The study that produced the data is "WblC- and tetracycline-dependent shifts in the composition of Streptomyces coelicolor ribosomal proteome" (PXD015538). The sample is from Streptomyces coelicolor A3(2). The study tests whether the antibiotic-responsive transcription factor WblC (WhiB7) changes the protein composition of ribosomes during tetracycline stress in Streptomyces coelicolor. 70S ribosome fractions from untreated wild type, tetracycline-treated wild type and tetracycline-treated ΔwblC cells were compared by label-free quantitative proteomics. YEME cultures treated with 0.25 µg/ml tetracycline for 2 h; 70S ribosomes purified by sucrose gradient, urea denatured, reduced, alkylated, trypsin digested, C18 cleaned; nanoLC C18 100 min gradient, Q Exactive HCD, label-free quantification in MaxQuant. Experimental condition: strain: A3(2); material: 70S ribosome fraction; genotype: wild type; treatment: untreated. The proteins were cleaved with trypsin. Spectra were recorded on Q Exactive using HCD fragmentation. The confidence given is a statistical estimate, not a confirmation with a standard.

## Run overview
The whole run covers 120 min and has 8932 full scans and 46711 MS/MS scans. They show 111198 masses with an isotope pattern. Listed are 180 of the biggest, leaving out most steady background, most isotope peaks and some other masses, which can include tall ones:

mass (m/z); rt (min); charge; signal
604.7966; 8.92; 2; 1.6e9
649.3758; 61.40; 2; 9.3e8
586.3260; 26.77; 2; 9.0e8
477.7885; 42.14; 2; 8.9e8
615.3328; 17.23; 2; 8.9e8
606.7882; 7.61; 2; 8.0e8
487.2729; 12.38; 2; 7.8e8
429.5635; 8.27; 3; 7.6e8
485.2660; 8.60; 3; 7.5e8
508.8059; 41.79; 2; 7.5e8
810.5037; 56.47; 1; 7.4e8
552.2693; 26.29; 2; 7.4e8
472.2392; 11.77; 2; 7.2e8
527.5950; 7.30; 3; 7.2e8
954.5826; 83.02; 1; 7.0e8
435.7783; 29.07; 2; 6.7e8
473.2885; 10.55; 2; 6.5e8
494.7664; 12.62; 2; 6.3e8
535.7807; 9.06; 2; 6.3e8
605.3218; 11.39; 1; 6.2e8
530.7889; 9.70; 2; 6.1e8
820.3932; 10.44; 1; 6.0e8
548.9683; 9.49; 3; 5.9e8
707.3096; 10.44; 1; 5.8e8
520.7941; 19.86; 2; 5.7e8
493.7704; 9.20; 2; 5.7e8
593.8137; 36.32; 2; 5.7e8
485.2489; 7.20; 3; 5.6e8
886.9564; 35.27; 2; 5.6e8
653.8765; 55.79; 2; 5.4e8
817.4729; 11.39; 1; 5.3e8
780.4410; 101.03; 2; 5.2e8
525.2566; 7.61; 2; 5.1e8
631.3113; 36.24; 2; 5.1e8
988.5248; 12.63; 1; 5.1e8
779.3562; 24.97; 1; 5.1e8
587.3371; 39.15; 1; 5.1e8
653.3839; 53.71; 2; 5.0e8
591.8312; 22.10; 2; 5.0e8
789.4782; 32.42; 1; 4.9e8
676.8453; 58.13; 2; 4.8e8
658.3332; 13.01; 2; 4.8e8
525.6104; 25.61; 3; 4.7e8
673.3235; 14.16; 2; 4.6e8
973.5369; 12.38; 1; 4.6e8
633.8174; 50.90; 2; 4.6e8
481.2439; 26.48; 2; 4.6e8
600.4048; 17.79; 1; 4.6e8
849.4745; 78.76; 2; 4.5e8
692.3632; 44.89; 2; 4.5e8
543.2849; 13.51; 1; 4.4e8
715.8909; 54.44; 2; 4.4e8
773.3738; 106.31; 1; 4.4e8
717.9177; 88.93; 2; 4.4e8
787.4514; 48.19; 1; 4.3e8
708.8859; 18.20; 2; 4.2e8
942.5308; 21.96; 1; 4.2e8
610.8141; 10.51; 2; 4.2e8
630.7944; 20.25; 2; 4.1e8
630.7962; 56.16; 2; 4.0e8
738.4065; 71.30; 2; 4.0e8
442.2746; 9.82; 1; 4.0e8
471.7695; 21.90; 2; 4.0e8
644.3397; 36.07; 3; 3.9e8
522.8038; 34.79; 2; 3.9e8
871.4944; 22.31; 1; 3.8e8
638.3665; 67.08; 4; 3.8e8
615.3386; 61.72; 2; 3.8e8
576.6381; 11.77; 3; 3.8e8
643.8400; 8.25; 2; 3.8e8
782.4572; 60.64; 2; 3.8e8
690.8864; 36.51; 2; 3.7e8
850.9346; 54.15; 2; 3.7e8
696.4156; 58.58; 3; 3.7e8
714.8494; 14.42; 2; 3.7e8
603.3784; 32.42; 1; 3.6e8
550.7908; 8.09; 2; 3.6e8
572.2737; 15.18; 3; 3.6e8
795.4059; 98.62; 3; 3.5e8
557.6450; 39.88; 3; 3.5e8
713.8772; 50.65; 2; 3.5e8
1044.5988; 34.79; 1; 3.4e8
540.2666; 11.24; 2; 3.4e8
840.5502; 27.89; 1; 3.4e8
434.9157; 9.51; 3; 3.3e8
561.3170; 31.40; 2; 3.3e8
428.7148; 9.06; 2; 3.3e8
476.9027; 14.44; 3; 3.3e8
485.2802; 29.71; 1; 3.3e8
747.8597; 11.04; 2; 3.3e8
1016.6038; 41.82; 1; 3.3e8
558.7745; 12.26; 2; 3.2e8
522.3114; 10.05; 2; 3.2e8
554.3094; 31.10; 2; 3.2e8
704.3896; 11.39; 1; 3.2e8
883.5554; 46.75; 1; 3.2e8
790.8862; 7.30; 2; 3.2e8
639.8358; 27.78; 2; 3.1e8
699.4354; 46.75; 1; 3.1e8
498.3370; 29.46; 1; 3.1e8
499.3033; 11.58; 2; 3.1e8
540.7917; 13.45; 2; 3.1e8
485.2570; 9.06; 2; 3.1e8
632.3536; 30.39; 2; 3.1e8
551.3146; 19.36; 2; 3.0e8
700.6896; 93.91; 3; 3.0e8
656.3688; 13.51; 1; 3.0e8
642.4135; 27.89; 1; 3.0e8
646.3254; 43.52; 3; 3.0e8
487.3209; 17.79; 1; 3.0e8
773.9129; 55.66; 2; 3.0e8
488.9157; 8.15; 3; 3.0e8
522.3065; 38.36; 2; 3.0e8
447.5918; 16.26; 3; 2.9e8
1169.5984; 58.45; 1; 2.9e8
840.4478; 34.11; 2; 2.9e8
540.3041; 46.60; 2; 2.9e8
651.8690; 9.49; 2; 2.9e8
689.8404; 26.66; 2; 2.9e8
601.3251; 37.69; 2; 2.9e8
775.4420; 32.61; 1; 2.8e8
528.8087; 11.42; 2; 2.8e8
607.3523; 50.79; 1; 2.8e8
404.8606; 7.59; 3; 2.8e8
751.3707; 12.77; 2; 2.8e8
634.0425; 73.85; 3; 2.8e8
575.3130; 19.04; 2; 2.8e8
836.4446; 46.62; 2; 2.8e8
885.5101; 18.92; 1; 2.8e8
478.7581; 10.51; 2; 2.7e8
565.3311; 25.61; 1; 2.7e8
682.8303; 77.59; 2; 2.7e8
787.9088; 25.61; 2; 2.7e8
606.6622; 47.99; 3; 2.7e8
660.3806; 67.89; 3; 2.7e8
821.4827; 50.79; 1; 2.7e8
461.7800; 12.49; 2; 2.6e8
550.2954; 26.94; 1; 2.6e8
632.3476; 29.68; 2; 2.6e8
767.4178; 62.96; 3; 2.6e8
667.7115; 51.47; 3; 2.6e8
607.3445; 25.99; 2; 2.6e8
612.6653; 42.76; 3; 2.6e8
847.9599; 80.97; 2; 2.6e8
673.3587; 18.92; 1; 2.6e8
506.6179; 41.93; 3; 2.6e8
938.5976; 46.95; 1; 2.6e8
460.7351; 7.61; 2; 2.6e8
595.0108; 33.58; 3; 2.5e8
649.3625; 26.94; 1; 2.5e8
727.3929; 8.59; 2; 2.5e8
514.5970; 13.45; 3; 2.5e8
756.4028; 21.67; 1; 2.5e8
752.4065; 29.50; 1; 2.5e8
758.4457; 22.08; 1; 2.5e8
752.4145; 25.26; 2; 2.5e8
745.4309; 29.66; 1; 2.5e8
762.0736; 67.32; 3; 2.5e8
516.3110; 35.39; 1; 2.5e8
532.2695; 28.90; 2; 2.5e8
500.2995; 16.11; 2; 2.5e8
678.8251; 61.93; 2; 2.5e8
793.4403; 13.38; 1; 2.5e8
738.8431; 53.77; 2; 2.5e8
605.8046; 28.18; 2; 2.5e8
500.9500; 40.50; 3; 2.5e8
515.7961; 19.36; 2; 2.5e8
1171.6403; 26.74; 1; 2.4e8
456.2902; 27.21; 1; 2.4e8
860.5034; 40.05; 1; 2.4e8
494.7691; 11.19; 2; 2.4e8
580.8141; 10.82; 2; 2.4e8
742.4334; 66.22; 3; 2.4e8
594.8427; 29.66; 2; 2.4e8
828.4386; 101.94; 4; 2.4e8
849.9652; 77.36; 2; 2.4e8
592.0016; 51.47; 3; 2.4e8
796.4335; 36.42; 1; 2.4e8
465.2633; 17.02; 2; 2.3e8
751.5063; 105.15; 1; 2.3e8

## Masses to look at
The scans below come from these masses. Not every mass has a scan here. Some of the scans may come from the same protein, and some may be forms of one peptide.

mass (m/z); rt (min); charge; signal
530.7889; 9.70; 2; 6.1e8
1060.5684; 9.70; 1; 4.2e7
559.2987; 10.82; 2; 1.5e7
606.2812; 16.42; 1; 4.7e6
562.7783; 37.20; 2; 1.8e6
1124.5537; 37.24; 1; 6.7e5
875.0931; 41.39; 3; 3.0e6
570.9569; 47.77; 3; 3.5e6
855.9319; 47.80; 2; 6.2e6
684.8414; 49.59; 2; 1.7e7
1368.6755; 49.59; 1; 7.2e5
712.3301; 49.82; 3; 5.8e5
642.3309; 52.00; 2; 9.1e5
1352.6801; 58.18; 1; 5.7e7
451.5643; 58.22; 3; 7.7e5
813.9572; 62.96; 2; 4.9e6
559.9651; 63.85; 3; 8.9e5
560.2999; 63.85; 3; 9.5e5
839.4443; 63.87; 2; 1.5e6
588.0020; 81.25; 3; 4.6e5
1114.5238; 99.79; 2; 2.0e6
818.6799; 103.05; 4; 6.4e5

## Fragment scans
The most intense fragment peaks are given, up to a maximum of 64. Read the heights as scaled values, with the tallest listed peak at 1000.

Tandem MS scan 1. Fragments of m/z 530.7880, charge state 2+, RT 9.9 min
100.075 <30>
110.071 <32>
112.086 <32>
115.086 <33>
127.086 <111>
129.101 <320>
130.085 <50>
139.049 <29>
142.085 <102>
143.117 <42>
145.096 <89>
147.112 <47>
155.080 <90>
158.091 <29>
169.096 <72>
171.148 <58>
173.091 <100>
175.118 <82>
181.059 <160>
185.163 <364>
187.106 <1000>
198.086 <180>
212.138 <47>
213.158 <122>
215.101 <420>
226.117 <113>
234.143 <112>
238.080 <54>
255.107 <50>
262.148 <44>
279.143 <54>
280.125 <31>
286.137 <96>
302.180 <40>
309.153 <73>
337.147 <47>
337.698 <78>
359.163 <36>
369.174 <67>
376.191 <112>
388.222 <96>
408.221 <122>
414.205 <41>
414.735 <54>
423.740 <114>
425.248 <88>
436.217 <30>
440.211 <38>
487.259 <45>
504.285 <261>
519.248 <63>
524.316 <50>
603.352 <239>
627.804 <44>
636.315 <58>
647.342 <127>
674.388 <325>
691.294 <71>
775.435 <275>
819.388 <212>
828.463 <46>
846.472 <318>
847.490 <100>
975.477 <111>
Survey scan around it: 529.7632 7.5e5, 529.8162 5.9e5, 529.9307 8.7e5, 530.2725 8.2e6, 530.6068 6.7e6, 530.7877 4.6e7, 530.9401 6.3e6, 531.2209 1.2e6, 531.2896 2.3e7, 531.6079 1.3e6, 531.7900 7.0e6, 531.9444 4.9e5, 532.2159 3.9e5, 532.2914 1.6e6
Top hit: DVATAVKNSR (99%)
From: Small ribosomal subunit protein bS18A (rpsR1, P66470)
Labelled peaks:
100.075 <30> (?)
110.071 <32> (?)
112.086 <32> (imm R-NH3)
115.086 <33> (?)
127.086 <111> (?)
129.101 <320> (?)
130.085 <50> (?)
139.049 <29> (?)
142.085 <102> (?)
143.117 <42> (?)
145.096 <89> (int(AT-CO))
147.112 <47> (?)
155.080 <90> (int(AT-H2O))
158.091 <29> (y1-NH3)
169.096 <72> (?)
171.148 <58> (?)
173.091 <100> (int(AT))
175.118 <82> (y1)
181.059 <160> (?)
185.163 <364> (?)
187.106 <1000> (a2)
198.086 <180> (?)
212.138 <47> (?)
213.158 <122> (?)
215.101 <420> (b2)
226.117 <113> (?)
234.143 <112> (?)
238.080 <54> (?)
255.107 <50> (?)
262.148 <44> (y2)
279.143 <54> (?)
280.125 <31> (?)
286.137 <96> (b3)
302.180 <40> (y5++)
309.153 <73> (?)
337.147 <47> (?)
337.698 <78> (y6++)
359.163 <36> (y3-NH3)
369.174 <67> (b4-H2O)
376.191 <112> (y3)
388.222 <96> (y7++)
408.221 <122> (?)
414.205 <41> (?)
414.735 <54> (y8-H2O++)
423.740 <114> (y8++)
425.248 <88> (?)
436.217 <30> (?)
440.211 <38> (b5-H2O)
487.259 <45> (y4-NH3)
504.285 <261> (y4)
519.248 <63> (?)
524.316 <50> (?)
603.352 <239> (y5)
627.804 <44> (?)
636.315 <58> (?)
647.342 <127> (?)
674.388 <325> (y6)
691.294 <71> (?)
775.435 <275> (y7)
819.388 <212> (?)
828.463 <46> (y8-H2O)
846.472 <318> (y8)
847.490 <100> (?)
975.477 <111> (?)

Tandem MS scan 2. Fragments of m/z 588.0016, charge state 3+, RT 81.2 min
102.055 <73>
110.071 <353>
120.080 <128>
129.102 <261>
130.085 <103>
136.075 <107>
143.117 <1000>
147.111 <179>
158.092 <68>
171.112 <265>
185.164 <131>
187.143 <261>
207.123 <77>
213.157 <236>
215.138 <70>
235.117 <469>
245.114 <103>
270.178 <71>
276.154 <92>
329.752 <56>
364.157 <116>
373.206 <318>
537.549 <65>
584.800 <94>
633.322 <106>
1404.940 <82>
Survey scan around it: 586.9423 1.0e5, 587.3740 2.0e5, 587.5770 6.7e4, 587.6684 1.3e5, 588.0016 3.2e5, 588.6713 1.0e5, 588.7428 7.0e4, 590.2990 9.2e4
Top hit: AVVLLPHELLTAMPEK as its M+1 isotope (90%)
From: histidine kinase (cvnA13, Q9ADJ6)
Labelled peaks:
102.055 <73> (imm E)
110.071 <353> (imm H)
120.080 <128> (?)
129.102 <261> (y1-H2O)
130.085 <103> (y1-NH3)
136.075 <107> (?)
143.117 <1000> (a2)
147.111 <179> (y1)
158.092 <68> (?)
171.112 <265> (b2)
185.164 <131> (int(VL-CO))
187.143 <261> (int(LT-CO))
207.123 <77> (int(PH-CO))
213.157 <236> (int(VL))
215.138 <70> (int(LT))
235.117 <469> (int(PH))
245.114 <103> (?)
270.178 <71> (b3)
276.154 <92> (y2)
329.752 <56> (?)
364.157 <116> (int(PHE))
373.206 <318> (y3)
537.549 <65> (?)
584.800 <94> (y10++)
633.322 <106> (y11++)
1404.940 <82> (?)

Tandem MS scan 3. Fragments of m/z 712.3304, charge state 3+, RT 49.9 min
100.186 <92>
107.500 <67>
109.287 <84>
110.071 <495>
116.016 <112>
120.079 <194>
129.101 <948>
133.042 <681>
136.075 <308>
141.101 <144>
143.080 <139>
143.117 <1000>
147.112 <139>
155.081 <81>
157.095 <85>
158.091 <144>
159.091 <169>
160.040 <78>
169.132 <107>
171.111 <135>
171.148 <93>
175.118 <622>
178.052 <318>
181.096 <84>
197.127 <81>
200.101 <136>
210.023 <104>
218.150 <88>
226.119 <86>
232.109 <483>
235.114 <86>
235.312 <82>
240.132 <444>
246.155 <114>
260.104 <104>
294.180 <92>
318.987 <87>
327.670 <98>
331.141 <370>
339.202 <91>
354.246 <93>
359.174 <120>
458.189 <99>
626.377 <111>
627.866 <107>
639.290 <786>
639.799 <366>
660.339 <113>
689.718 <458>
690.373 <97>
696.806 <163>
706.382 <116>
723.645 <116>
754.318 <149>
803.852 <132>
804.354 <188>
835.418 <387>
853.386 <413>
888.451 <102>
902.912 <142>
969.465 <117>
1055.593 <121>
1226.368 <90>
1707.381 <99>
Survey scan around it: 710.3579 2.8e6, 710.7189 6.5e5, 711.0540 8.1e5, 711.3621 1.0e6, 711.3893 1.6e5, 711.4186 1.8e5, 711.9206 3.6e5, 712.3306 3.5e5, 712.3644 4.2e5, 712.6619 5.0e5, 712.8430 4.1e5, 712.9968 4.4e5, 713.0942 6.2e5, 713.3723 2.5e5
Top hit: GIC[Carbamidomethyl]VVVDDAGVGMSDEERAR (99%)
From: histidine kinase (cvnA13, Q9ADJ6)
Labelled peaks:
100.186 <92> (?)
107.500 <67> (?)
109.287 <84> (?)
110.071 <495> (?)
116.016 <112> (?)
120.079 <194> (?)
129.101 <948> (?)
133.042 <681> (imm C(cam))
136.075 <308> (?)
141.101 <144> (?)
143.080 <139> (?)
143.117 <1000> (a2)
147.112 <139> (?)
155.081 <81> (?)
157.095 <85> (?)
158.091 <144> (y1-NH3)
159.091 <169> (?)
160.040 <78> (?)
169.132 <107> (?)
171.111 <135> (b2)
171.148 <93> (?)
175.118 <622> (y1)
178.052 <318> (?)
181.096 <84> (?)
197.127 <81> (?)
200.101 <136> (?)
210.023 <104> (?)
218.150 <88> (?)
226.119 <86> (?)
232.109 <483> (?)
235.114 <86> (?)
235.312 <82> (?)
240.132 <444> (?)
246.155 <114> (y2)
260.104 <104> (?)
294.180 <92> (?)
318.987 <87> (?)
327.670 <98> (?)
331.141 <370> (b3)
339.202 <91> (?)
354.246 <93> (?)
359.174 <120> (int(C[Carbamidomethyl]VV))
458.189 <99> (?)
626.377 <111> (?)
627.866 <107> (?)
639.290 <786> (y12++)
639.799 <366> (?)
660.339 <113> (y5)
689.718 <458> (?)
690.373 <97> (?)
696.806 <163> (y13++)
706.382 <116> (?)
723.645 <116> (?)
754.318 <149> (y14++)
803.852 <132> (y15++)
804.354 <188> (y15++ 13C)
835.418 <387> (?)
853.386 <413> (y16++)
888.451 <102> (?)
902.912 <142> (y17++)
969.465 <117> (?)
1055.593 <121> (?)
1226.368 <90> (?)
1707.381 <99> (?)

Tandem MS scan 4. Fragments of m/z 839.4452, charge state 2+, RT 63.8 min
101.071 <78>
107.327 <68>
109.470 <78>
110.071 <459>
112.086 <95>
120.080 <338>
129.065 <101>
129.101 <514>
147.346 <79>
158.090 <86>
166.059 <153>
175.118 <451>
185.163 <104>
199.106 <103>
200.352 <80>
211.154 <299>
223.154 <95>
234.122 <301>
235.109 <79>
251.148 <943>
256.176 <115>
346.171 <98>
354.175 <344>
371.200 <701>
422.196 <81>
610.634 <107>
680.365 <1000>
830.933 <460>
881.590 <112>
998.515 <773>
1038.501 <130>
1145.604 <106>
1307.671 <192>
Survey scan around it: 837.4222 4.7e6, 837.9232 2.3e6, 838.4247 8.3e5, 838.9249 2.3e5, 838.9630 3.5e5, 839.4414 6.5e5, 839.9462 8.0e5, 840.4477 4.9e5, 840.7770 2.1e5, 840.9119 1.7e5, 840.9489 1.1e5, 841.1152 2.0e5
Top hit: RVDILSQADFGITSR (90%)
From: histidine kinase (cvnA13, Q9ADJ6)
Labelled peaks:
101.071 <78> (imm Q)
107.327 <68> (?)
109.470 <78> (?)
110.071 <459> (?)
112.086 <95> (imm R-NH3)
120.080 <338> (imm F)
129.065 <101> (?)
129.101 <514> (?)
147.346 <79> (?)
158.090 <86> (y1-NH3)
166.059 <153> (?)
175.118 <451> (y1)
185.163 <104> (?)
199.106 <103> (?)
200.352 <80> (?)
211.154 <299> (?)
223.154 <95> (?)
234.122 <301> (?)
235.109 <79> (?)
251.148 <943> (?)
256.176 <115> (b2)
346.171 <98> (y3-NH3)
354.175 <344> (b3-NH3)
371.200 <701> (b3)
422.196 <81> (?)
610.634 <107> (?)
680.365 <1000> (y6)
830.933 <460> (precursor-NH3++)
881.590 <112> (?)
998.515 <773> (b9)
1038.501 <130> (?)
1145.604 <106> (b10)
1307.671 <192> (y12)

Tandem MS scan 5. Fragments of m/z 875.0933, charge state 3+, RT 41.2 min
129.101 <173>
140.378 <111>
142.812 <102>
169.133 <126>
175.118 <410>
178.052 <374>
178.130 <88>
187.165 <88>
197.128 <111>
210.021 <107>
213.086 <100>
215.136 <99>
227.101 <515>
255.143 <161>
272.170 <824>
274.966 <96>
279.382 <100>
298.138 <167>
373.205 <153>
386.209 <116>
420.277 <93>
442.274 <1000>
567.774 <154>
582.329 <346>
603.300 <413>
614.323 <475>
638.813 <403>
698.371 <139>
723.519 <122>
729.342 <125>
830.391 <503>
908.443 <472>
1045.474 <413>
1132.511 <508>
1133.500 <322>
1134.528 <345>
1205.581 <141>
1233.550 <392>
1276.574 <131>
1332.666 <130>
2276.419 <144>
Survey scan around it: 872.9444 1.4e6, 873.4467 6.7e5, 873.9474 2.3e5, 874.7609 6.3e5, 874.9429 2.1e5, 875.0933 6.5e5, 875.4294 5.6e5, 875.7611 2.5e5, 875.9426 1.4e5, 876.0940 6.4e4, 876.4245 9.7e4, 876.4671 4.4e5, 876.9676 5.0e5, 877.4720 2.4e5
Top hit: GTARPVPDGGPEAALTSSQTDGDGLPR as its M+1 isotope (99%)
From: histidine kinase (cvnA13, Q9ADJ6)
Labelled peaks:
129.101 <173> (?)
140.378 <111> (?)
142.812 <102> (?)
169.133 <126> (int(PV-CO))
175.118 <410> (y1)
178.052 <374> (?)
178.130 <88> (?)
187.165 <88> (?)
197.128 <111> (int(PV))
210.021 <107> (?)
213.086 <100> (int(PD))
215.136 <99> (int(LT))
227.101 <515> (int(PE))
255.143 <161> (y2-NH3)
272.170 <824> (y2)
274.966 <96> (?)
279.382 <100> (?)
298.138 <167> (int(PEA))
373.205 <153> (int(ALTS))
386.209 <116> (b4)
420.277 <93> (?)
442.274 <1000> (y4)
567.774 <154> (b12++)
582.329 <346> (b6)
603.300 <413> (b13++)
614.323 <475> (y6)
638.813 <403> (b14++)
698.371 <139> (?)
723.519 <122> (?)
729.342 <125> (y7)
830.391 <503> (y8)
908.443 <472> (b10)
1045.474 <413> (y10)
1132.511 <508> (y11)
1133.500 <322> (?)
1134.528 <345> (b12)
1205.581 <141> (b13)
1233.550 <392> (y12)
1276.574 <131> (?)
1332.666 <130> (?)
2276.419 <144> (?)

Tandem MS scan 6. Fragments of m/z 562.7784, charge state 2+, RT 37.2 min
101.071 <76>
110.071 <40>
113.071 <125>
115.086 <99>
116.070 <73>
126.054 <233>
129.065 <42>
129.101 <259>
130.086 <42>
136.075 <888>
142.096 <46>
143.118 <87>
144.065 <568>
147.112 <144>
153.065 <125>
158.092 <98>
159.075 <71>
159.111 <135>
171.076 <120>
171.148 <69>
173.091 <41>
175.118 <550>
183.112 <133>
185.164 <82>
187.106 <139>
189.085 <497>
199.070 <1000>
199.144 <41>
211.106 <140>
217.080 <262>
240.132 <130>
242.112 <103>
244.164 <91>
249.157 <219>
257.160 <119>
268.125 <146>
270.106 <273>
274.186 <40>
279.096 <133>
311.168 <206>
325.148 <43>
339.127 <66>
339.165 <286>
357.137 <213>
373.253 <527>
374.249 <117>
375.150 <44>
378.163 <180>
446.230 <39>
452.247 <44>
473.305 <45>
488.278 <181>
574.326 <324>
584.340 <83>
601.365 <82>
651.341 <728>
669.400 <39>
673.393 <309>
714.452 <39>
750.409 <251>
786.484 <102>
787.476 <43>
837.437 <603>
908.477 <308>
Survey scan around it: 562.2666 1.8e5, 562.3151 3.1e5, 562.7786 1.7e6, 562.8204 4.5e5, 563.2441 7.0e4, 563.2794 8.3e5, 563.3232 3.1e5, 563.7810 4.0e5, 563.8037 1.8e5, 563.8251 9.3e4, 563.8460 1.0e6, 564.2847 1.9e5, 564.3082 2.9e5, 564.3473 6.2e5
Top hit: DTASVYDVVR (99%)
From: histidine kinase (cvnA13, Q9ADJ6)
Labelled peaks:
101.071 <76> (?)
110.071 <40> (?)
113.071 <125> (?)
115.086 <99> (?)
116.070 <73> (?)
126.054 <233> (?)
129.065 <42> (?)
129.101 <259> (?)
130.086 <42> (?)
136.075 <888> (imm Y)
142.096 <46> (?)
143.118 <87> (?)
144.065 <568> (?)
147.112 <144> (?)
153.065 <125> (?)
158.092 <98> (y1-NH3)
159.075 <71> (int(AS))
159.111 <135> (int(SV-CO))
171.076 <120> (?)
171.148 <69> (int(VV-CO))
173.091 <41> (int(TA))
175.118 <550> (y1)
183.112 <133> (?)
185.164 <82> (?)
187.106 <139> (int(SV))
189.085 <497> (a2)
199.070 <1000> (b2-H2O)
199.144 <41> (int(VV))
211.106 <140> (?)
217.080 <262> (b2)
240.132 <130> (?)
242.112 <103> (?)
244.164 <91> (?)
249.157 <219> (?)
257.160 <119> (y2-NH3)
268.125 <146> (?)
270.106 <273> (b3-H2O)
274.186 <40> (y2)
279.096 <133> (int(YD))
311.168 <206> (?)
325.148 <43> (?)
339.127 <66> (?)
339.165 <286> (?)
357.137 <213> (b4-H2O)
373.253 <527> (y3)
374.249 <117> (?)
375.150 <44> (b4)
378.163 <180> (int(VYD))
446.230 <39> (y8-NH3++)
452.247 <44> (?)
473.305 <45> (?)
488.278 <181> (y4)
574.326 <324> (?)
584.340 <83> (?)
601.365 <82> (?)
651.341 <728> (y5)
669.400 <39> (?)
673.393 <309> (?)
714.452 <39> (?)
750.409 <251> (y6)
786.484 <102> (?)
787.476 <43> (?)
837.437 <603> (y7)
908.477 <308> (y8)

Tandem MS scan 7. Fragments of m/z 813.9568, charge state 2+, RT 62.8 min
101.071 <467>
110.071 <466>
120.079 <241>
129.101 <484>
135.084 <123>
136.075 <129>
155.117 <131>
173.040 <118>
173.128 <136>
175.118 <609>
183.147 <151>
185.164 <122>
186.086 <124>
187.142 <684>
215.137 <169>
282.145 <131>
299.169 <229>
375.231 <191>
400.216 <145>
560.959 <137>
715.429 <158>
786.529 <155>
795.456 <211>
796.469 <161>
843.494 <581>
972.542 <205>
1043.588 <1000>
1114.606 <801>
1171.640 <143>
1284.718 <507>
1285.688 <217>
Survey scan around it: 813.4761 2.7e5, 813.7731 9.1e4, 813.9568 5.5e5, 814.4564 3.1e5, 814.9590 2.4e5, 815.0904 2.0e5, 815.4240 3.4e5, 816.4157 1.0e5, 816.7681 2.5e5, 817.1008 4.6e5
Top hit: TLQGLAAEQQLVLSR (99%)
From: histidine kinase (cvnA13, Q9ADJ6)
Labelled peaks:
101.071 <467> (imm Q)
110.071 <466> (?)
120.079 <241> (?)
129.101 <484> (?)
135.084 <123> (?)
136.075 <129> (?)
155.117 <131> (?)
173.040 <118> (?)
173.128 <136> (?)
175.118 <609> (y1)
183.147 <151> (?)
185.164 <122> (?)
186.086 <124> (int(QG))
187.142 <684> (a2)
215.137 <169> (b2)
282.145 <131> (?)
299.169 <229> (int(LQG))
375.231 <191> (y3)
400.216 <145> (b4)
560.959 <137> (?)
715.429 <158> (?)
786.529 <155> (?)
795.456 <211> (?)
796.469 <161> (?)
843.494 <581> (y7)
972.542 <205> (y8)
1043.588 <1000> (y9)
1114.606 <801> (y10)
1171.640 <143> (?)
1284.718 <507> (y12)
1285.688 <217> (?)

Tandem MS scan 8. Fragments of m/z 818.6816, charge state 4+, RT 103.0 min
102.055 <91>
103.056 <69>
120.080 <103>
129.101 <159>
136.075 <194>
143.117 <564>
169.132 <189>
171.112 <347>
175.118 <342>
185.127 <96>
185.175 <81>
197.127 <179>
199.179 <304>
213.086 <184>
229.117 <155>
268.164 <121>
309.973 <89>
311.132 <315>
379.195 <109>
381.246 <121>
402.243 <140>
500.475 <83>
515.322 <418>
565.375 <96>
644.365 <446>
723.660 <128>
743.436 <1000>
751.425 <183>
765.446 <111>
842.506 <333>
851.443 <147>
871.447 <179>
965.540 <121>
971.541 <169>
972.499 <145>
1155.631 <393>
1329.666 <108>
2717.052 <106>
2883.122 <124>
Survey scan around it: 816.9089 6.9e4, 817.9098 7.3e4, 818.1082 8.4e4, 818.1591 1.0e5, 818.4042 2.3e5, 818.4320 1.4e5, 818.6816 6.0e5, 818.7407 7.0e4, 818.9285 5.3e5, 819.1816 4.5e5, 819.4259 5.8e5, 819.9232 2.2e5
Top hit: AVEPVALALAELLDNATSYSSPDTVVEINIR as its M+1 isotope (90%)
From: histidine kinase (cvnA13, Q9ADJ6)
Labelled peaks:
102.055 <91> (imm E)
103.056 <69> (?)
120.080 <103> (?)
129.101 <159> (?)
136.075 <194> (imm Y)
143.117 <564> (a2)
169.132 <189> (int(PV-CO))
171.112 <347> (b2)
175.118 <342> (y1)
185.127 <96> (int(AL))
185.175 <81> (?)
197.127 <179> (int(PV))
199.179 <304> (?)
213.086 <184> (int(PD))
229.117 <155> (int(VE))
268.164 <121> (int(PVA))
309.973 <89> (?)
311.132 <315> (?)
379.195 <109> (b4-H2O)
381.246 <121> (int(PVAL))
402.243 <140> (y3)
500.475 <83> (?)
515.322 <418> (y4)
565.375 <96> (?)
644.365 <446> (y5)
723.660 <128> (?)
743.436 <1000> (y6)
751.425 <183> (b8)
765.446 <111> (?)
842.506 <333> (y7)
851.443 <147> (?)
871.447 <179> (?)
965.540 <121> (?)
971.541 <169> (?)
972.499 <145> (?)
1155.631 <393> (y10)
1329.666 <108> (?)
2717.052 <106> (?)
2883.122 <124> (?)

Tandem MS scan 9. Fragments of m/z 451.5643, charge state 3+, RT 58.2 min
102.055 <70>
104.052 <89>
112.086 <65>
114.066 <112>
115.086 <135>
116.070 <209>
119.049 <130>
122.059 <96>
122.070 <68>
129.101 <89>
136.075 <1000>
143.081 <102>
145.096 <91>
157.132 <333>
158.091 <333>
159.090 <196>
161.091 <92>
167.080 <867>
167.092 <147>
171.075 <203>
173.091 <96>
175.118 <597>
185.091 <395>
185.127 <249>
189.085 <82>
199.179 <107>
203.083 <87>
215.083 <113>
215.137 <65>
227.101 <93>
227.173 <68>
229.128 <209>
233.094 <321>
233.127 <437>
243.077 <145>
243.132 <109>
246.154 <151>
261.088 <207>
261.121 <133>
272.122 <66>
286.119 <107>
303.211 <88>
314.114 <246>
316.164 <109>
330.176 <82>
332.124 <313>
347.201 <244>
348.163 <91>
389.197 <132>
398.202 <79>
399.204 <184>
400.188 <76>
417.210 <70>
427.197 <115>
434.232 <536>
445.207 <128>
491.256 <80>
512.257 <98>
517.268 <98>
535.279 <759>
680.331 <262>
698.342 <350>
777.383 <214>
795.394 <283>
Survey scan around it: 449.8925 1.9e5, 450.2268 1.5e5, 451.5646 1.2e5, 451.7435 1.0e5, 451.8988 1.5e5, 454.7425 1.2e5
Top hit: EMALLPYTSTAR (99%)
From: Small ribosomal subunit protein bS18A (rpsR1, P66470)
Labelled peaks:
102.055 <70> (a1)
104.052 <89> (imm M)
112.086 <65> (imm R-NH3)
114.066 <112> (?)
115.086 <135> (?)
116.070 <209> (?)
119.049 <130> (?)
122.059 <96> (?)
122.070 <68> (?)
129.101 <89> (?)
136.075 <1000> (imm Y)
143.081 <102> (?)
145.096 <91> (int(TA-CO))
157.132 <333> (int(AL-CO))
158.091 <333> (y1-NH3)
159.090 <196> (?)
161.091 <92> (int(TS-CO))
167.080 <867> (?)
167.092 <147> (?)
171.075 <203> (int(TS-H2O))
173.091 <96> (int(TA))
175.118 <597> (y1)
185.091 <395> (?)
185.127 <249> (int(AL))
189.085 <82> (int(TS))
199.179 <107> (int(LL-CO))
203.083 <87> (int(MA))
215.083 <113> (?)
215.137 <65> (?)
227.101 <93> (?)
227.173 <68> (int(LL))
229.128 <209> (y2-NH3)
233.094 <321> (a2)
233.127 <437> (int(PY-CO))
243.077 <145> (b2-H2O)
243.132 <109> (?)
246.154 <151> (y2)
261.088 <207> (b2)
261.121 <133> (int(PY))
272.122 <66> (?)
286.119 <107> (?)
303.211 <88> (?)
314.114 <246> (b3-H2O)
316.164 <109> (int(MAL))
330.176 <82> (y3-NH3)
332.124 <313> (b3)
347.201 <244> (y3)
348.163 <91> (?)
389.197 <132> (y7-H2O++)
398.202 <79> (y7++)
399.204 <184> (?)
400.188 <76> (?)
417.210 <70> (y4-NH3)
427.197 <115> (b4-H2O)
434.232 <536> (y4)
445.207 <128> (b4)
491.256 <80> (?)
512.257 <98> (?)
517.268 <98> (y5-H2O)
535.279 <759> (y5)
680.331 <262> (y6-H2O)
698.342 <350> (y6)
777.383 <214> (y7-H2O)
795.394 <283> (y7)

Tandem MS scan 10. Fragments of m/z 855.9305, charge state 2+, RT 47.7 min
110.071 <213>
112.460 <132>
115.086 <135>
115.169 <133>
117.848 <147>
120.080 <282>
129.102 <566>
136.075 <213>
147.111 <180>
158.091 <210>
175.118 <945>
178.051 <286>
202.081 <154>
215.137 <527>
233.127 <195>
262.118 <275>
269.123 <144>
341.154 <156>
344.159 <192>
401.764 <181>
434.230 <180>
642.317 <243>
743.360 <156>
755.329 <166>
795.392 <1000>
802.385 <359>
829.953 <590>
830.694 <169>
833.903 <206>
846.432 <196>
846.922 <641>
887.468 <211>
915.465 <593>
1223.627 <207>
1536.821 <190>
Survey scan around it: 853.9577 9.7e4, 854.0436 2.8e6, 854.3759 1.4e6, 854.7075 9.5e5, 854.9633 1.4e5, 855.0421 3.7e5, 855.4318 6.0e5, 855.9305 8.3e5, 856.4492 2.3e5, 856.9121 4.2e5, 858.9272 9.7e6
Top hit: NSREMALLPYTSTAR as its M+1 isotope (90%)
From: Small ribosomal subunit protein bS18A (rpsR1, P66470)
Labelled peaks:
110.071 <213> (?)
112.460 <132> (?)
115.086 <135> (?)
115.169 <133> (?)
117.848 <147> (?)
120.080 <282> (?)
129.102 <566> (?)
136.075 <213> (imm Y)
147.111 <180> (?)
158.091 <210> (y1-NH3)
175.118 <945> (y1)
178.051 <286> (?)
202.081 <154> (b2)
215.137 <527> (?)
233.127 <195> (?)
262.118 <275> (?)
269.123 <144> (?)
341.154 <156> (b3-NH3)
344.159 <192> (?)
401.764 <181> (?)
434.230 <180> (y4)
642.317 <243> (?)
743.360 <156> (?)
755.329 <166> (?)
795.392 <1000> (y7)
802.385 <359> (b7)
829.953 <590> (?)
830.694 <169> (?)
833.903 <206> (?)
846.432 <196> (precursor-H2O++)
846.922 <641> (precursor-NH3++)
887.468 <211> (a8)
915.465 <593> (b8)
1223.627 <207> (y11)
1536.821 <190> (?)

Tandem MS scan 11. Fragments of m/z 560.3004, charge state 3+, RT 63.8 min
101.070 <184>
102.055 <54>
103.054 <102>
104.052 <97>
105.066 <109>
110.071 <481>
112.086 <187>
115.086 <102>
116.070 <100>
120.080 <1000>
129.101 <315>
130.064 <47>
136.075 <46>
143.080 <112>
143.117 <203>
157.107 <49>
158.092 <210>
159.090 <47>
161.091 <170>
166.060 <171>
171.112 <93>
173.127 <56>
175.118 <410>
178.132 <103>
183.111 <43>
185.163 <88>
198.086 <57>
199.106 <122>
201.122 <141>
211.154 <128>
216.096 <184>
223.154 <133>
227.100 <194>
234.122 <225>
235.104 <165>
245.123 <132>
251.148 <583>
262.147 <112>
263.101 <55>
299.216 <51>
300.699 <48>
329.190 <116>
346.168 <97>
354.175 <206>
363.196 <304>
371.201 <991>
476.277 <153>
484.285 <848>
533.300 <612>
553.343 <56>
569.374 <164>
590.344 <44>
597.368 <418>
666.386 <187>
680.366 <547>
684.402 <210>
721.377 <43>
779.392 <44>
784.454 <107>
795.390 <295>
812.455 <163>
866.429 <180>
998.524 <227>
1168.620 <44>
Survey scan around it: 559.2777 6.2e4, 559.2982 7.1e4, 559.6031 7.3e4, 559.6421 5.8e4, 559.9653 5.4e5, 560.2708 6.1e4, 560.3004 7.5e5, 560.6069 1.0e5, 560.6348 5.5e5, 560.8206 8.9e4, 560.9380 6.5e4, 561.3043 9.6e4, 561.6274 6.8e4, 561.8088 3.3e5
Top hit: RVDILSQADFGITSR as its M+1 isotope (99%)
From: histidine kinase (cvnA13, Q9ADJ6)
Labelled peaks:
101.070 <184> (imm Q)
102.055 <54> (?)
103.054 <102> (?)
104.052 <97> (?)
105.066 <109> (?)
110.071 <481> (?)
112.086 <187> (imm R-NH3)
115.086 <102> (?)
116.070 <100> (?)
120.080 <1000> (b2-NH3++)
129.101 <315> (?)
130.064 <47> (?)
136.075 <46> (?)
143.080 <112> (?)
143.117 <203> (int(GI-CO))
157.107 <49> (y1-H2O)
158.092 <210> (y1-NH3)
159.090 <47> (?)
161.091 <170> (?)
166.060 <171> (?)
171.112 <93> (int(GI))
173.127 <56> (int(LS-CO))
175.118 <410> (y1)
178.132 <103> (?)
183.111 <43> (int(LS-H2O))
185.163 <88> (?)
198.086 <57> (int(SQ-H2O))
199.106 <122> (?)
201.122 <141> (int(LS))
211.154 <128> (?)
216.096 <184> (int(SQ))
223.154 <133> (?)
227.100 <194> (?)
234.122 <225> (?)
235.104 <165> (int(DF-CO))
245.123 <132> (y2-NH3)
251.148 <583> (?)
262.147 <112> (y2)
263.101 <55> (int(DF))
299.216 <51> (?)
300.699 <48> (?)
329.190 <116> (?)
346.168 <97> (y3-NH3)
354.175 <206> (b3-NH3)
363.196 <304> (y3)
371.201 <991> (b3)
476.277 <153> (y4)
484.285 <848> (b4)
533.300 <612> (y5)
553.343 <56> (?)
569.374 <164> (a5)
590.344 <44> (?)
597.368 <418> (b5)
666.386 <187> (b6-H2O)
680.366 <547> (y6)
684.402 <210> (b6)
721.377 <43> (?)
779.392 <44> (?)
784.454 <107> (?)
795.390 <295> (y7)
812.455 <163> (b7)
866.429 <180> (y8)
998.524 <227> (b9)
1168.620 <44> (?)

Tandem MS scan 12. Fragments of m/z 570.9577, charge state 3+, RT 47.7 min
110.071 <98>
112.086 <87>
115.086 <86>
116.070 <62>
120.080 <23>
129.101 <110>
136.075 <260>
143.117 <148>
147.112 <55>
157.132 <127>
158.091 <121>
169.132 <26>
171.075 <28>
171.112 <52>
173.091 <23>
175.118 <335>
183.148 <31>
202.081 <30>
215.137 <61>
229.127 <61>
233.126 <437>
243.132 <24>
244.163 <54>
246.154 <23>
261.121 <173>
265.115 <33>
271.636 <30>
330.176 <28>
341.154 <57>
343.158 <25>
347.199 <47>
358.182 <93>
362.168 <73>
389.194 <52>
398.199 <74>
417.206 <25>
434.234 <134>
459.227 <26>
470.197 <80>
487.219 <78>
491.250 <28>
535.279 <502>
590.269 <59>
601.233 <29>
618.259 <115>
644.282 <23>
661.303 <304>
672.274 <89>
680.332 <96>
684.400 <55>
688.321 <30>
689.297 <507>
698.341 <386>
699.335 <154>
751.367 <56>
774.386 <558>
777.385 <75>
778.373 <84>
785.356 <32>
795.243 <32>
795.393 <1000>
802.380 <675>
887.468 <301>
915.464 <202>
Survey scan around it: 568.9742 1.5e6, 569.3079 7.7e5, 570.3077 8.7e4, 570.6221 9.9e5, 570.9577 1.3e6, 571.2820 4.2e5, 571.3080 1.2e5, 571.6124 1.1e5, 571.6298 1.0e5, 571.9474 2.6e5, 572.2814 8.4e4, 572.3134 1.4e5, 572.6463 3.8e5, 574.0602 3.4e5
Top hit: NSREMALLPYTSTAR as its M+1 isotope (99%)
From: Small ribosomal subunit protein bS18A (rpsR1, P66470)
Labelled peaks:
110.071 <98> (?)
112.086 <87> (imm R-NH3)
115.086 <86> (?)
116.070 <62> (?)
120.080 <23> (?)
129.101 <110> (?)
136.075 <260> (imm Y)
143.117 <148> (?)
147.112 <55> (?)
157.132 <127> (?)
158.091 <121> (y1-NH3)
169.132 <26> (?)
171.075 <28> (?)
171.112 <52> (?)
173.091 <23> (int(TA))
175.118 <335> (y1)
183.148 <31> (?)
202.081 <30> (b2)
215.137 <61> (?)
229.127 <61> (y2-NH3)
233.126 <437> (int(PY-CO))
243.132 <24> (?)
244.163 <54> (?)
246.154 <23> (y2)
261.121 <173> (int(PY))
265.115 <33> (int(YT))
271.636 <30> (?)
330.176 <28> (y3-NH3)
341.154 <57> (b3-NH3)
343.158 <25> (?)
347.199 <47> (y3)
358.182 <93> (b3)
362.168 <73> (int(PYT))
389.194 <52> (y7-H2O++)
398.199 <74> (y7++)
417.206 <25> (y4-NH3)
434.234 <134> (y4)
459.227 <26> (a4)
470.197 <80> (b4-NH3)
487.219 <78> (b4)
491.250 <28> (?)
535.279 <502> (y5)
590.269 <59> (a5)
601.233 <29> (b5-NH3)
618.259 <115> (b5)
644.282 <23> (?)
661.303 <304> (a6)
672.274 <89> (b6-NH3)
680.332 <96> (y6-H2O)
684.400 <55> (?)
688.321 <30> (?)
689.297 <507> (b6)
698.341 <386> (y6)
699.335 <154> (?)
751.367 <56> (?)
774.386 <558> (a7)
777.385 <75> (y7-H2O)
778.373 <84> (y7-NH3)
785.356 <32> (b7-NH3)
795.243 <32> (?)
795.393 <1000> (y7)
802.380 <675> (b7)
887.468 <301> (a8)
915.464 <202> (b8)

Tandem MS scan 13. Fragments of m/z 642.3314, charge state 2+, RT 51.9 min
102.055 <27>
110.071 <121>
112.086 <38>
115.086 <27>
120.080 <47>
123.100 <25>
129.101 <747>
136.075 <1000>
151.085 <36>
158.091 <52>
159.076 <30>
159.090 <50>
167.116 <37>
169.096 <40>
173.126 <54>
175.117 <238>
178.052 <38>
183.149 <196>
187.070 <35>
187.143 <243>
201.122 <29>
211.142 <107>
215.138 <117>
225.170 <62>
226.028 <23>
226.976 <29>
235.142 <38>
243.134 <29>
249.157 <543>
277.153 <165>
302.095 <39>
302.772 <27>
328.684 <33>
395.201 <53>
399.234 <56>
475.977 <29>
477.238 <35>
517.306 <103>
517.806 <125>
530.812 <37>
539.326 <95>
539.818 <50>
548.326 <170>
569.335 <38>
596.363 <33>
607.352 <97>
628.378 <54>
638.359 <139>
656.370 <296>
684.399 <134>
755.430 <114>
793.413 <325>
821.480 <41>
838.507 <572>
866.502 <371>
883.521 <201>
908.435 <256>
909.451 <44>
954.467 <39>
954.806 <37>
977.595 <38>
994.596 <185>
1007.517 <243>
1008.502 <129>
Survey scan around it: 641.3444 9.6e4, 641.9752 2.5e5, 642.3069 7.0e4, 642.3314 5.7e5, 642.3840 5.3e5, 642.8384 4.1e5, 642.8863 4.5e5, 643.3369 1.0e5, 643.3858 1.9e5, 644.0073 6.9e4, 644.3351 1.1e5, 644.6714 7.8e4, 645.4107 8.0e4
Top hit: LYVDGELVGYR (99%)
From: ABC-type polar-amino-acid transporter (atrC, Q9F3K7)
Labelled peaks:
102.055 <27> (imm E)
110.071 <121> (?)
112.086 <38> (imm R-NH3)
115.086 <27> (?)
120.080 <47> (?)
123.100 <25> (?)
129.101 <747> (?)
136.075 <1000> (imm Y)
151.085 <36> (?)
158.091 <52> (y1-NH3)
159.076 <30> (?)
159.090 <50> (?)
167.116 <37> (?)
169.096 <40> (?)
173.126 <54> (?)
175.117 <238> (y1)
178.052 <38> (?)
183.149 <196> (?)
187.070 <35> (?)
187.143 <243> (?)
201.122 <29> (?)
211.142 <107> (?)
215.138 <117> (?)
225.170 <62> (?)
226.028 <23> (?)
226.976 <29> (?)
235.142 <38> (?)
243.134 <29> (?)
249.157 <543> (a2)
277.153 <165> (b2)
302.095 <39> (int(DGE))
302.772 <27> (?)
328.684 <33> (?)
395.201 <53> (y3)
399.234 <56> (?)
475.977 <29> (?)
477.238 <35> (y4-NH3)
517.306 <103> (?)
517.806 <125> (?)
530.812 <37> (?)
539.326 <95> (?)
539.818 <50> (?)
548.326 <170> (?)
569.335 <38> (?)
596.363 <33> (?)
607.352 <97> (y5)
628.378 <54> (?)
638.359 <139> (?)
656.370 <296> (?)
684.399 <134> (?)
755.430 <114> (?)
793.413 <325> (y7)
821.480 <41> (?)
838.507 <572> (?)
866.502 <371> (?)
883.521 <201> (?)
908.435 <256> (y8)
909.451 <44> (?)
954.467 <39> (?)
954.806 <37> (?)
977.595 <38> (?)
994.596 <185> (?)
1007.517 <243> (y9)
1008.502 <129> (?)

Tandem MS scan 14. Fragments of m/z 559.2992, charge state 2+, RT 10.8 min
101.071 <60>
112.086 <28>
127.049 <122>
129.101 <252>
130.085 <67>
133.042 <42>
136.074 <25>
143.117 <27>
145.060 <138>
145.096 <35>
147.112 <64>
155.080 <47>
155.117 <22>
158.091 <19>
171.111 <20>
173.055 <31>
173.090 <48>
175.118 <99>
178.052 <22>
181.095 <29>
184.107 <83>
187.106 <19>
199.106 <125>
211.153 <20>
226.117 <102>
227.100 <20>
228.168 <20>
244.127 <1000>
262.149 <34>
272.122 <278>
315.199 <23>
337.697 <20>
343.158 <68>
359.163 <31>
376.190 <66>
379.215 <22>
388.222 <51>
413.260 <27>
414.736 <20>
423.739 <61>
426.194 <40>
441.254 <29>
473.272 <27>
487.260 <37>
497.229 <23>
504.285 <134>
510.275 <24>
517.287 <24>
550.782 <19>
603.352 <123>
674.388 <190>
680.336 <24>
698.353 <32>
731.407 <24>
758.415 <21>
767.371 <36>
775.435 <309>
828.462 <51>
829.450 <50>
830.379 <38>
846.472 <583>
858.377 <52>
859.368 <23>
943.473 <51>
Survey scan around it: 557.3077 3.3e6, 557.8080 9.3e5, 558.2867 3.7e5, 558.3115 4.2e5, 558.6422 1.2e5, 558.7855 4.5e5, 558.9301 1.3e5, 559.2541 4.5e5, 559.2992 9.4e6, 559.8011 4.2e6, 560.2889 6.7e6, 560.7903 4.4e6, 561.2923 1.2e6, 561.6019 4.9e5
Against scan 1, this peptide measures about 57.02 Da heavier. Recurring here: scan 1's y4, y5, y6, y6++, y7, y7++, y8 and y8++. Shifted by that mass: that scan's b2 to 272.122, b3 to 343.158.
Top hit: [Carbamidomethyl]-DVATAVKNSR (75%); alternatively D[Carbamidomethyl]VATAVKNSR (10%)
These differ only in where the modification sits.
From: Small ribosomal subunit protein bS18A (rpsR1, P66470)
Labelled peaks (first sequence):
101.071 <60> (?)
112.086 <28> (imm R-NH3)
127.049 <122> (?)
129.101 <252> (?)
130.085 <67> (?)
133.042 <42> (?)
136.074 <25> (?)
143.117 <27> (int(VA-CO))
145.060 <138> (a1)
145.096 <35> (int(AT-CO))
147.112 <64> (?)
155.080 <47> (int(AT-H2O))
155.117 <22> (?)
158.091 <19> (y1-NH3)
171.111 <20> (int(VA))
173.055 <31> (b1)
173.090 <48> (int(AT))
175.118 <99> (y1)
178.052 <22> (?)
181.095 <29> (?)
184.107 <83> (?)
187.106 <19> (?)
199.106 <125> (?)
211.153 <20> (?)
226.117 <102> (?)
227.100 <20> (?)
228.168 <20> (int(VK))
244.127 <1000> (a2)
262.149 <34> (y2)
272.122 <278> (b2)
315.199 <23> (?)
337.697 <20> (y6++)
343.158 <68> (b3)
359.163 <31> (y3-NH3)
376.190 <66> (y3)
379.215 <22> (y7-H2O++)
388.222 <51> (y7++)
413.260 <27> (?)
414.736 <20> (y8-H2O++)
423.739 <61> (y8++)
426.194 <40> (b4-H2O)
441.254 <29> (?)
473.272 <27> (y9++)
487.260 <37> (y4-NH3)
497.229 <23> (b5-H2O)
504.285 <134> (y4)
510.275 <24> (?)
517.287 <24> (?)
550.782 <19> (precursor-NH3++)
603.352 <123> (y5)
674.388 <190> (y6)
680.336 <24> (?)
698.353 <32> (?)
731.407 <24> (?)
758.415 <21> (y7-NH3)
767.371 <36> (?)
775.435 <309> (y7)
828.462 <51> (y8-H2O)
829.450 <50> (y8-NH3)
830.379 <38> (?)
846.472 <583> (y8)
858.377 <52> (?)
859.368 <23> (?)
943.473 <51> (b9)

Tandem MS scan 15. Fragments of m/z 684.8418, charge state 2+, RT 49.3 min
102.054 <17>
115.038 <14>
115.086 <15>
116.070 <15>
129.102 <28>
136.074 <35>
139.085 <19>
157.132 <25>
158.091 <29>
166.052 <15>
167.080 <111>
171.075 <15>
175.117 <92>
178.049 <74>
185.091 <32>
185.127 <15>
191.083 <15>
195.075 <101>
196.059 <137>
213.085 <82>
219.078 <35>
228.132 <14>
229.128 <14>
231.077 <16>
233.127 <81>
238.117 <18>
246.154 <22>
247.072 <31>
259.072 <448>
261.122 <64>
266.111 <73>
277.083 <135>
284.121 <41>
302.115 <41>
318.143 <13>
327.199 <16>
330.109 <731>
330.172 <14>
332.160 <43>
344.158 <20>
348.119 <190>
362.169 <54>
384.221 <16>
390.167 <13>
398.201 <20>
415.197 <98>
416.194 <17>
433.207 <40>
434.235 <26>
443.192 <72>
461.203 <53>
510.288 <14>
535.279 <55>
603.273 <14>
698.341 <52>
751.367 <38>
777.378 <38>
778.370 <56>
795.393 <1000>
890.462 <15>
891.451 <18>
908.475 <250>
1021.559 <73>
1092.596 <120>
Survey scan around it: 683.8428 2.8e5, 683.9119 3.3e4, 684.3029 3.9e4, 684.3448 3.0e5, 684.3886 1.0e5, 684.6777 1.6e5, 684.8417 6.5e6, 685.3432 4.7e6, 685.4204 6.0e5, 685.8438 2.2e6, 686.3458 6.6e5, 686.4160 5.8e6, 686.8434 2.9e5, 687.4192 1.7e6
Compared with scan 9, this peptide measures about 16.00 Da heavier. Shared peaks include that scan's y1, y2, y4, y5, y6, y7 and y7++. Moved by the same mass: that scan's b2 to 277.083, b3 to 348.119, b4 to 461.203.
Top hit: EM[Oxidation]ALLPYTSTAR (99%)
From: Small ribosomal subunit protein bS18A (rpsR1, P66470)
Labelled peaks:
102.054 <17> (a1)
115.038 <14> (?)
115.086 <15> (?)
116.070 <15> (?)
129.102 <28> (?)
136.074 <35> (imm Y)
139.085 <19> (?)
157.132 <25> (int(AL-CO))
158.091 <29> (y1-NH3)
166.052 <15> (?)
167.080 <111> (?)
171.075 <15> (?)
175.117 <92> (y1)
178.049 <74> (?)
185.091 <32> (?)
185.127 <15> (int(AL))
191.083 <15> (int(M[Oxidation]A-CO))
195.075 <101> (?)
196.059 <137> (?)
213.085 <82> (b2-CH4SO)
219.078 <35> (int(M[Oxidation]A))
228.132 <14> (?)
229.128 <14> (y2-NH3)
231.077 <16> (?)
233.127 <81> (int(PY-CO))
238.117 <18> (?)
246.154 <22> (y2)
247.072 <31> (?)
259.072 <448> (b2-H2O)
261.122 <64> (int(PY))
266.111 <73> (?)
277.083 <135> (b2)
284.121 <41> (b3-CH4SO)
302.115 <41> (?)
318.143 <13> (?)
327.199 <16> (?)
330.109 <731> (b3-H2O)
330.172 <14> (y3-NH3)
332.160 <43> (int(M[Oxidation]AL))
344.158 <20> (int(PYT-H2O))
348.119 <190> (b3)
362.169 <54> (int(PYT))
384.221 <16> (?)
390.167 <13> (?)
398.201 <20> (y7++)
415.197 <98> (?)
416.194 <17> (?)
433.207 <40> (a4)
434.235 <26> (y4)
443.192 <72> (b4-H2O)
461.203 <53> (b4)
510.288 <14> (b5-CH4SO)
535.279 <55> (y5)
603.273 <14> (?)
698.341 <52> (y6)
751.367 <38> (?)
777.378 <38> (y7-H2O)
778.370 <56> (y7-NH3)
795.393 <1000> (y7)
890.462 <15> (y8-H2O)
891.451 <18> (y8-NH3)
908.475 <250> (y8)
1021.559 <73> (y9)
1092.596 <120> (y10)

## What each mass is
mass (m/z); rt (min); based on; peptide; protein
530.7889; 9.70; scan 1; DVATAVKNSR; rpsR1
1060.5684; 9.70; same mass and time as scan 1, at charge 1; DVATAVKNSR; rpsR1
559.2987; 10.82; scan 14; [Carbamidomethyl]-DVATAVKNSR (site uncertain); rpsR1
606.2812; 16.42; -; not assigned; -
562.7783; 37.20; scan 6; DTASVYDVVR; cvnA13
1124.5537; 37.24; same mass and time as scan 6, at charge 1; DTASVYDVVR; cvnA13
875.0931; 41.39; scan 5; GTARPVPDGGPEAALTSSQTDGDGLPR as its M+1 isotope; cvnA13
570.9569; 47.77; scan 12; NSREMALLPYTSTAR as its M+1 isotope; rpsR1
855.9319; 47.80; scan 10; NSREMALLPYTSTAR as its M+1 isotope; rpsR1
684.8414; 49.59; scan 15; EM[Oxidation]ALLPYTSTAR; rpsR1
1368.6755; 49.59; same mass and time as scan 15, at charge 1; EM[Oxidation]ALLPYTSTAR; rpsR1
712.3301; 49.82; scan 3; GIC[Carbamidomethyl]VVVDDAGVGMSDEERAR; cvnA13
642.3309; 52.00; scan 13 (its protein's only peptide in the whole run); LYVDGELVGYR; atrC (rests on one peptide)
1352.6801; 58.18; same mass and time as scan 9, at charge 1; EMALLPYTSTAR; rpsR1
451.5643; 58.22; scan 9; EMALLPYTSTAR; rpsR1
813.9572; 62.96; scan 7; TLQGLAAEQQLVLSR; cvnA13
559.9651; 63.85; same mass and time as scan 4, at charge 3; RVDILSQADFGITSR; cvnA13
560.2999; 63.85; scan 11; RVDILSQADFGITSR as its M+1 isotope; cvnA13
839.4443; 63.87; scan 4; RVDILSQADFGITSR; cvnA13
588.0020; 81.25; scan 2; AVVLLPHELLTAMPEK as its M+1 isotope; cvnA13
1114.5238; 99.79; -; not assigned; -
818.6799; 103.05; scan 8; AVEPVALALAELLDNATSYSSPDTVVEINIR as its M+1 isotope; cvnA13

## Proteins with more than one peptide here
- Scans 1, 9, 10, 12, 14 and 15: 3 peptides of Small ribosomal subunit protein bS18A (rpsR1, P66470). These scans cover residues 57-78 of its 78 residues.
- Scans 2, 3, 4, 5, 6, 7, 8 and 11: 7 peptides of histidine kinase (cvnA13, Q9ADJ6). These scans cover residues 77-91, 135-144, 155-200, 205-224, 275-290 and 305-331 of its 400 residues.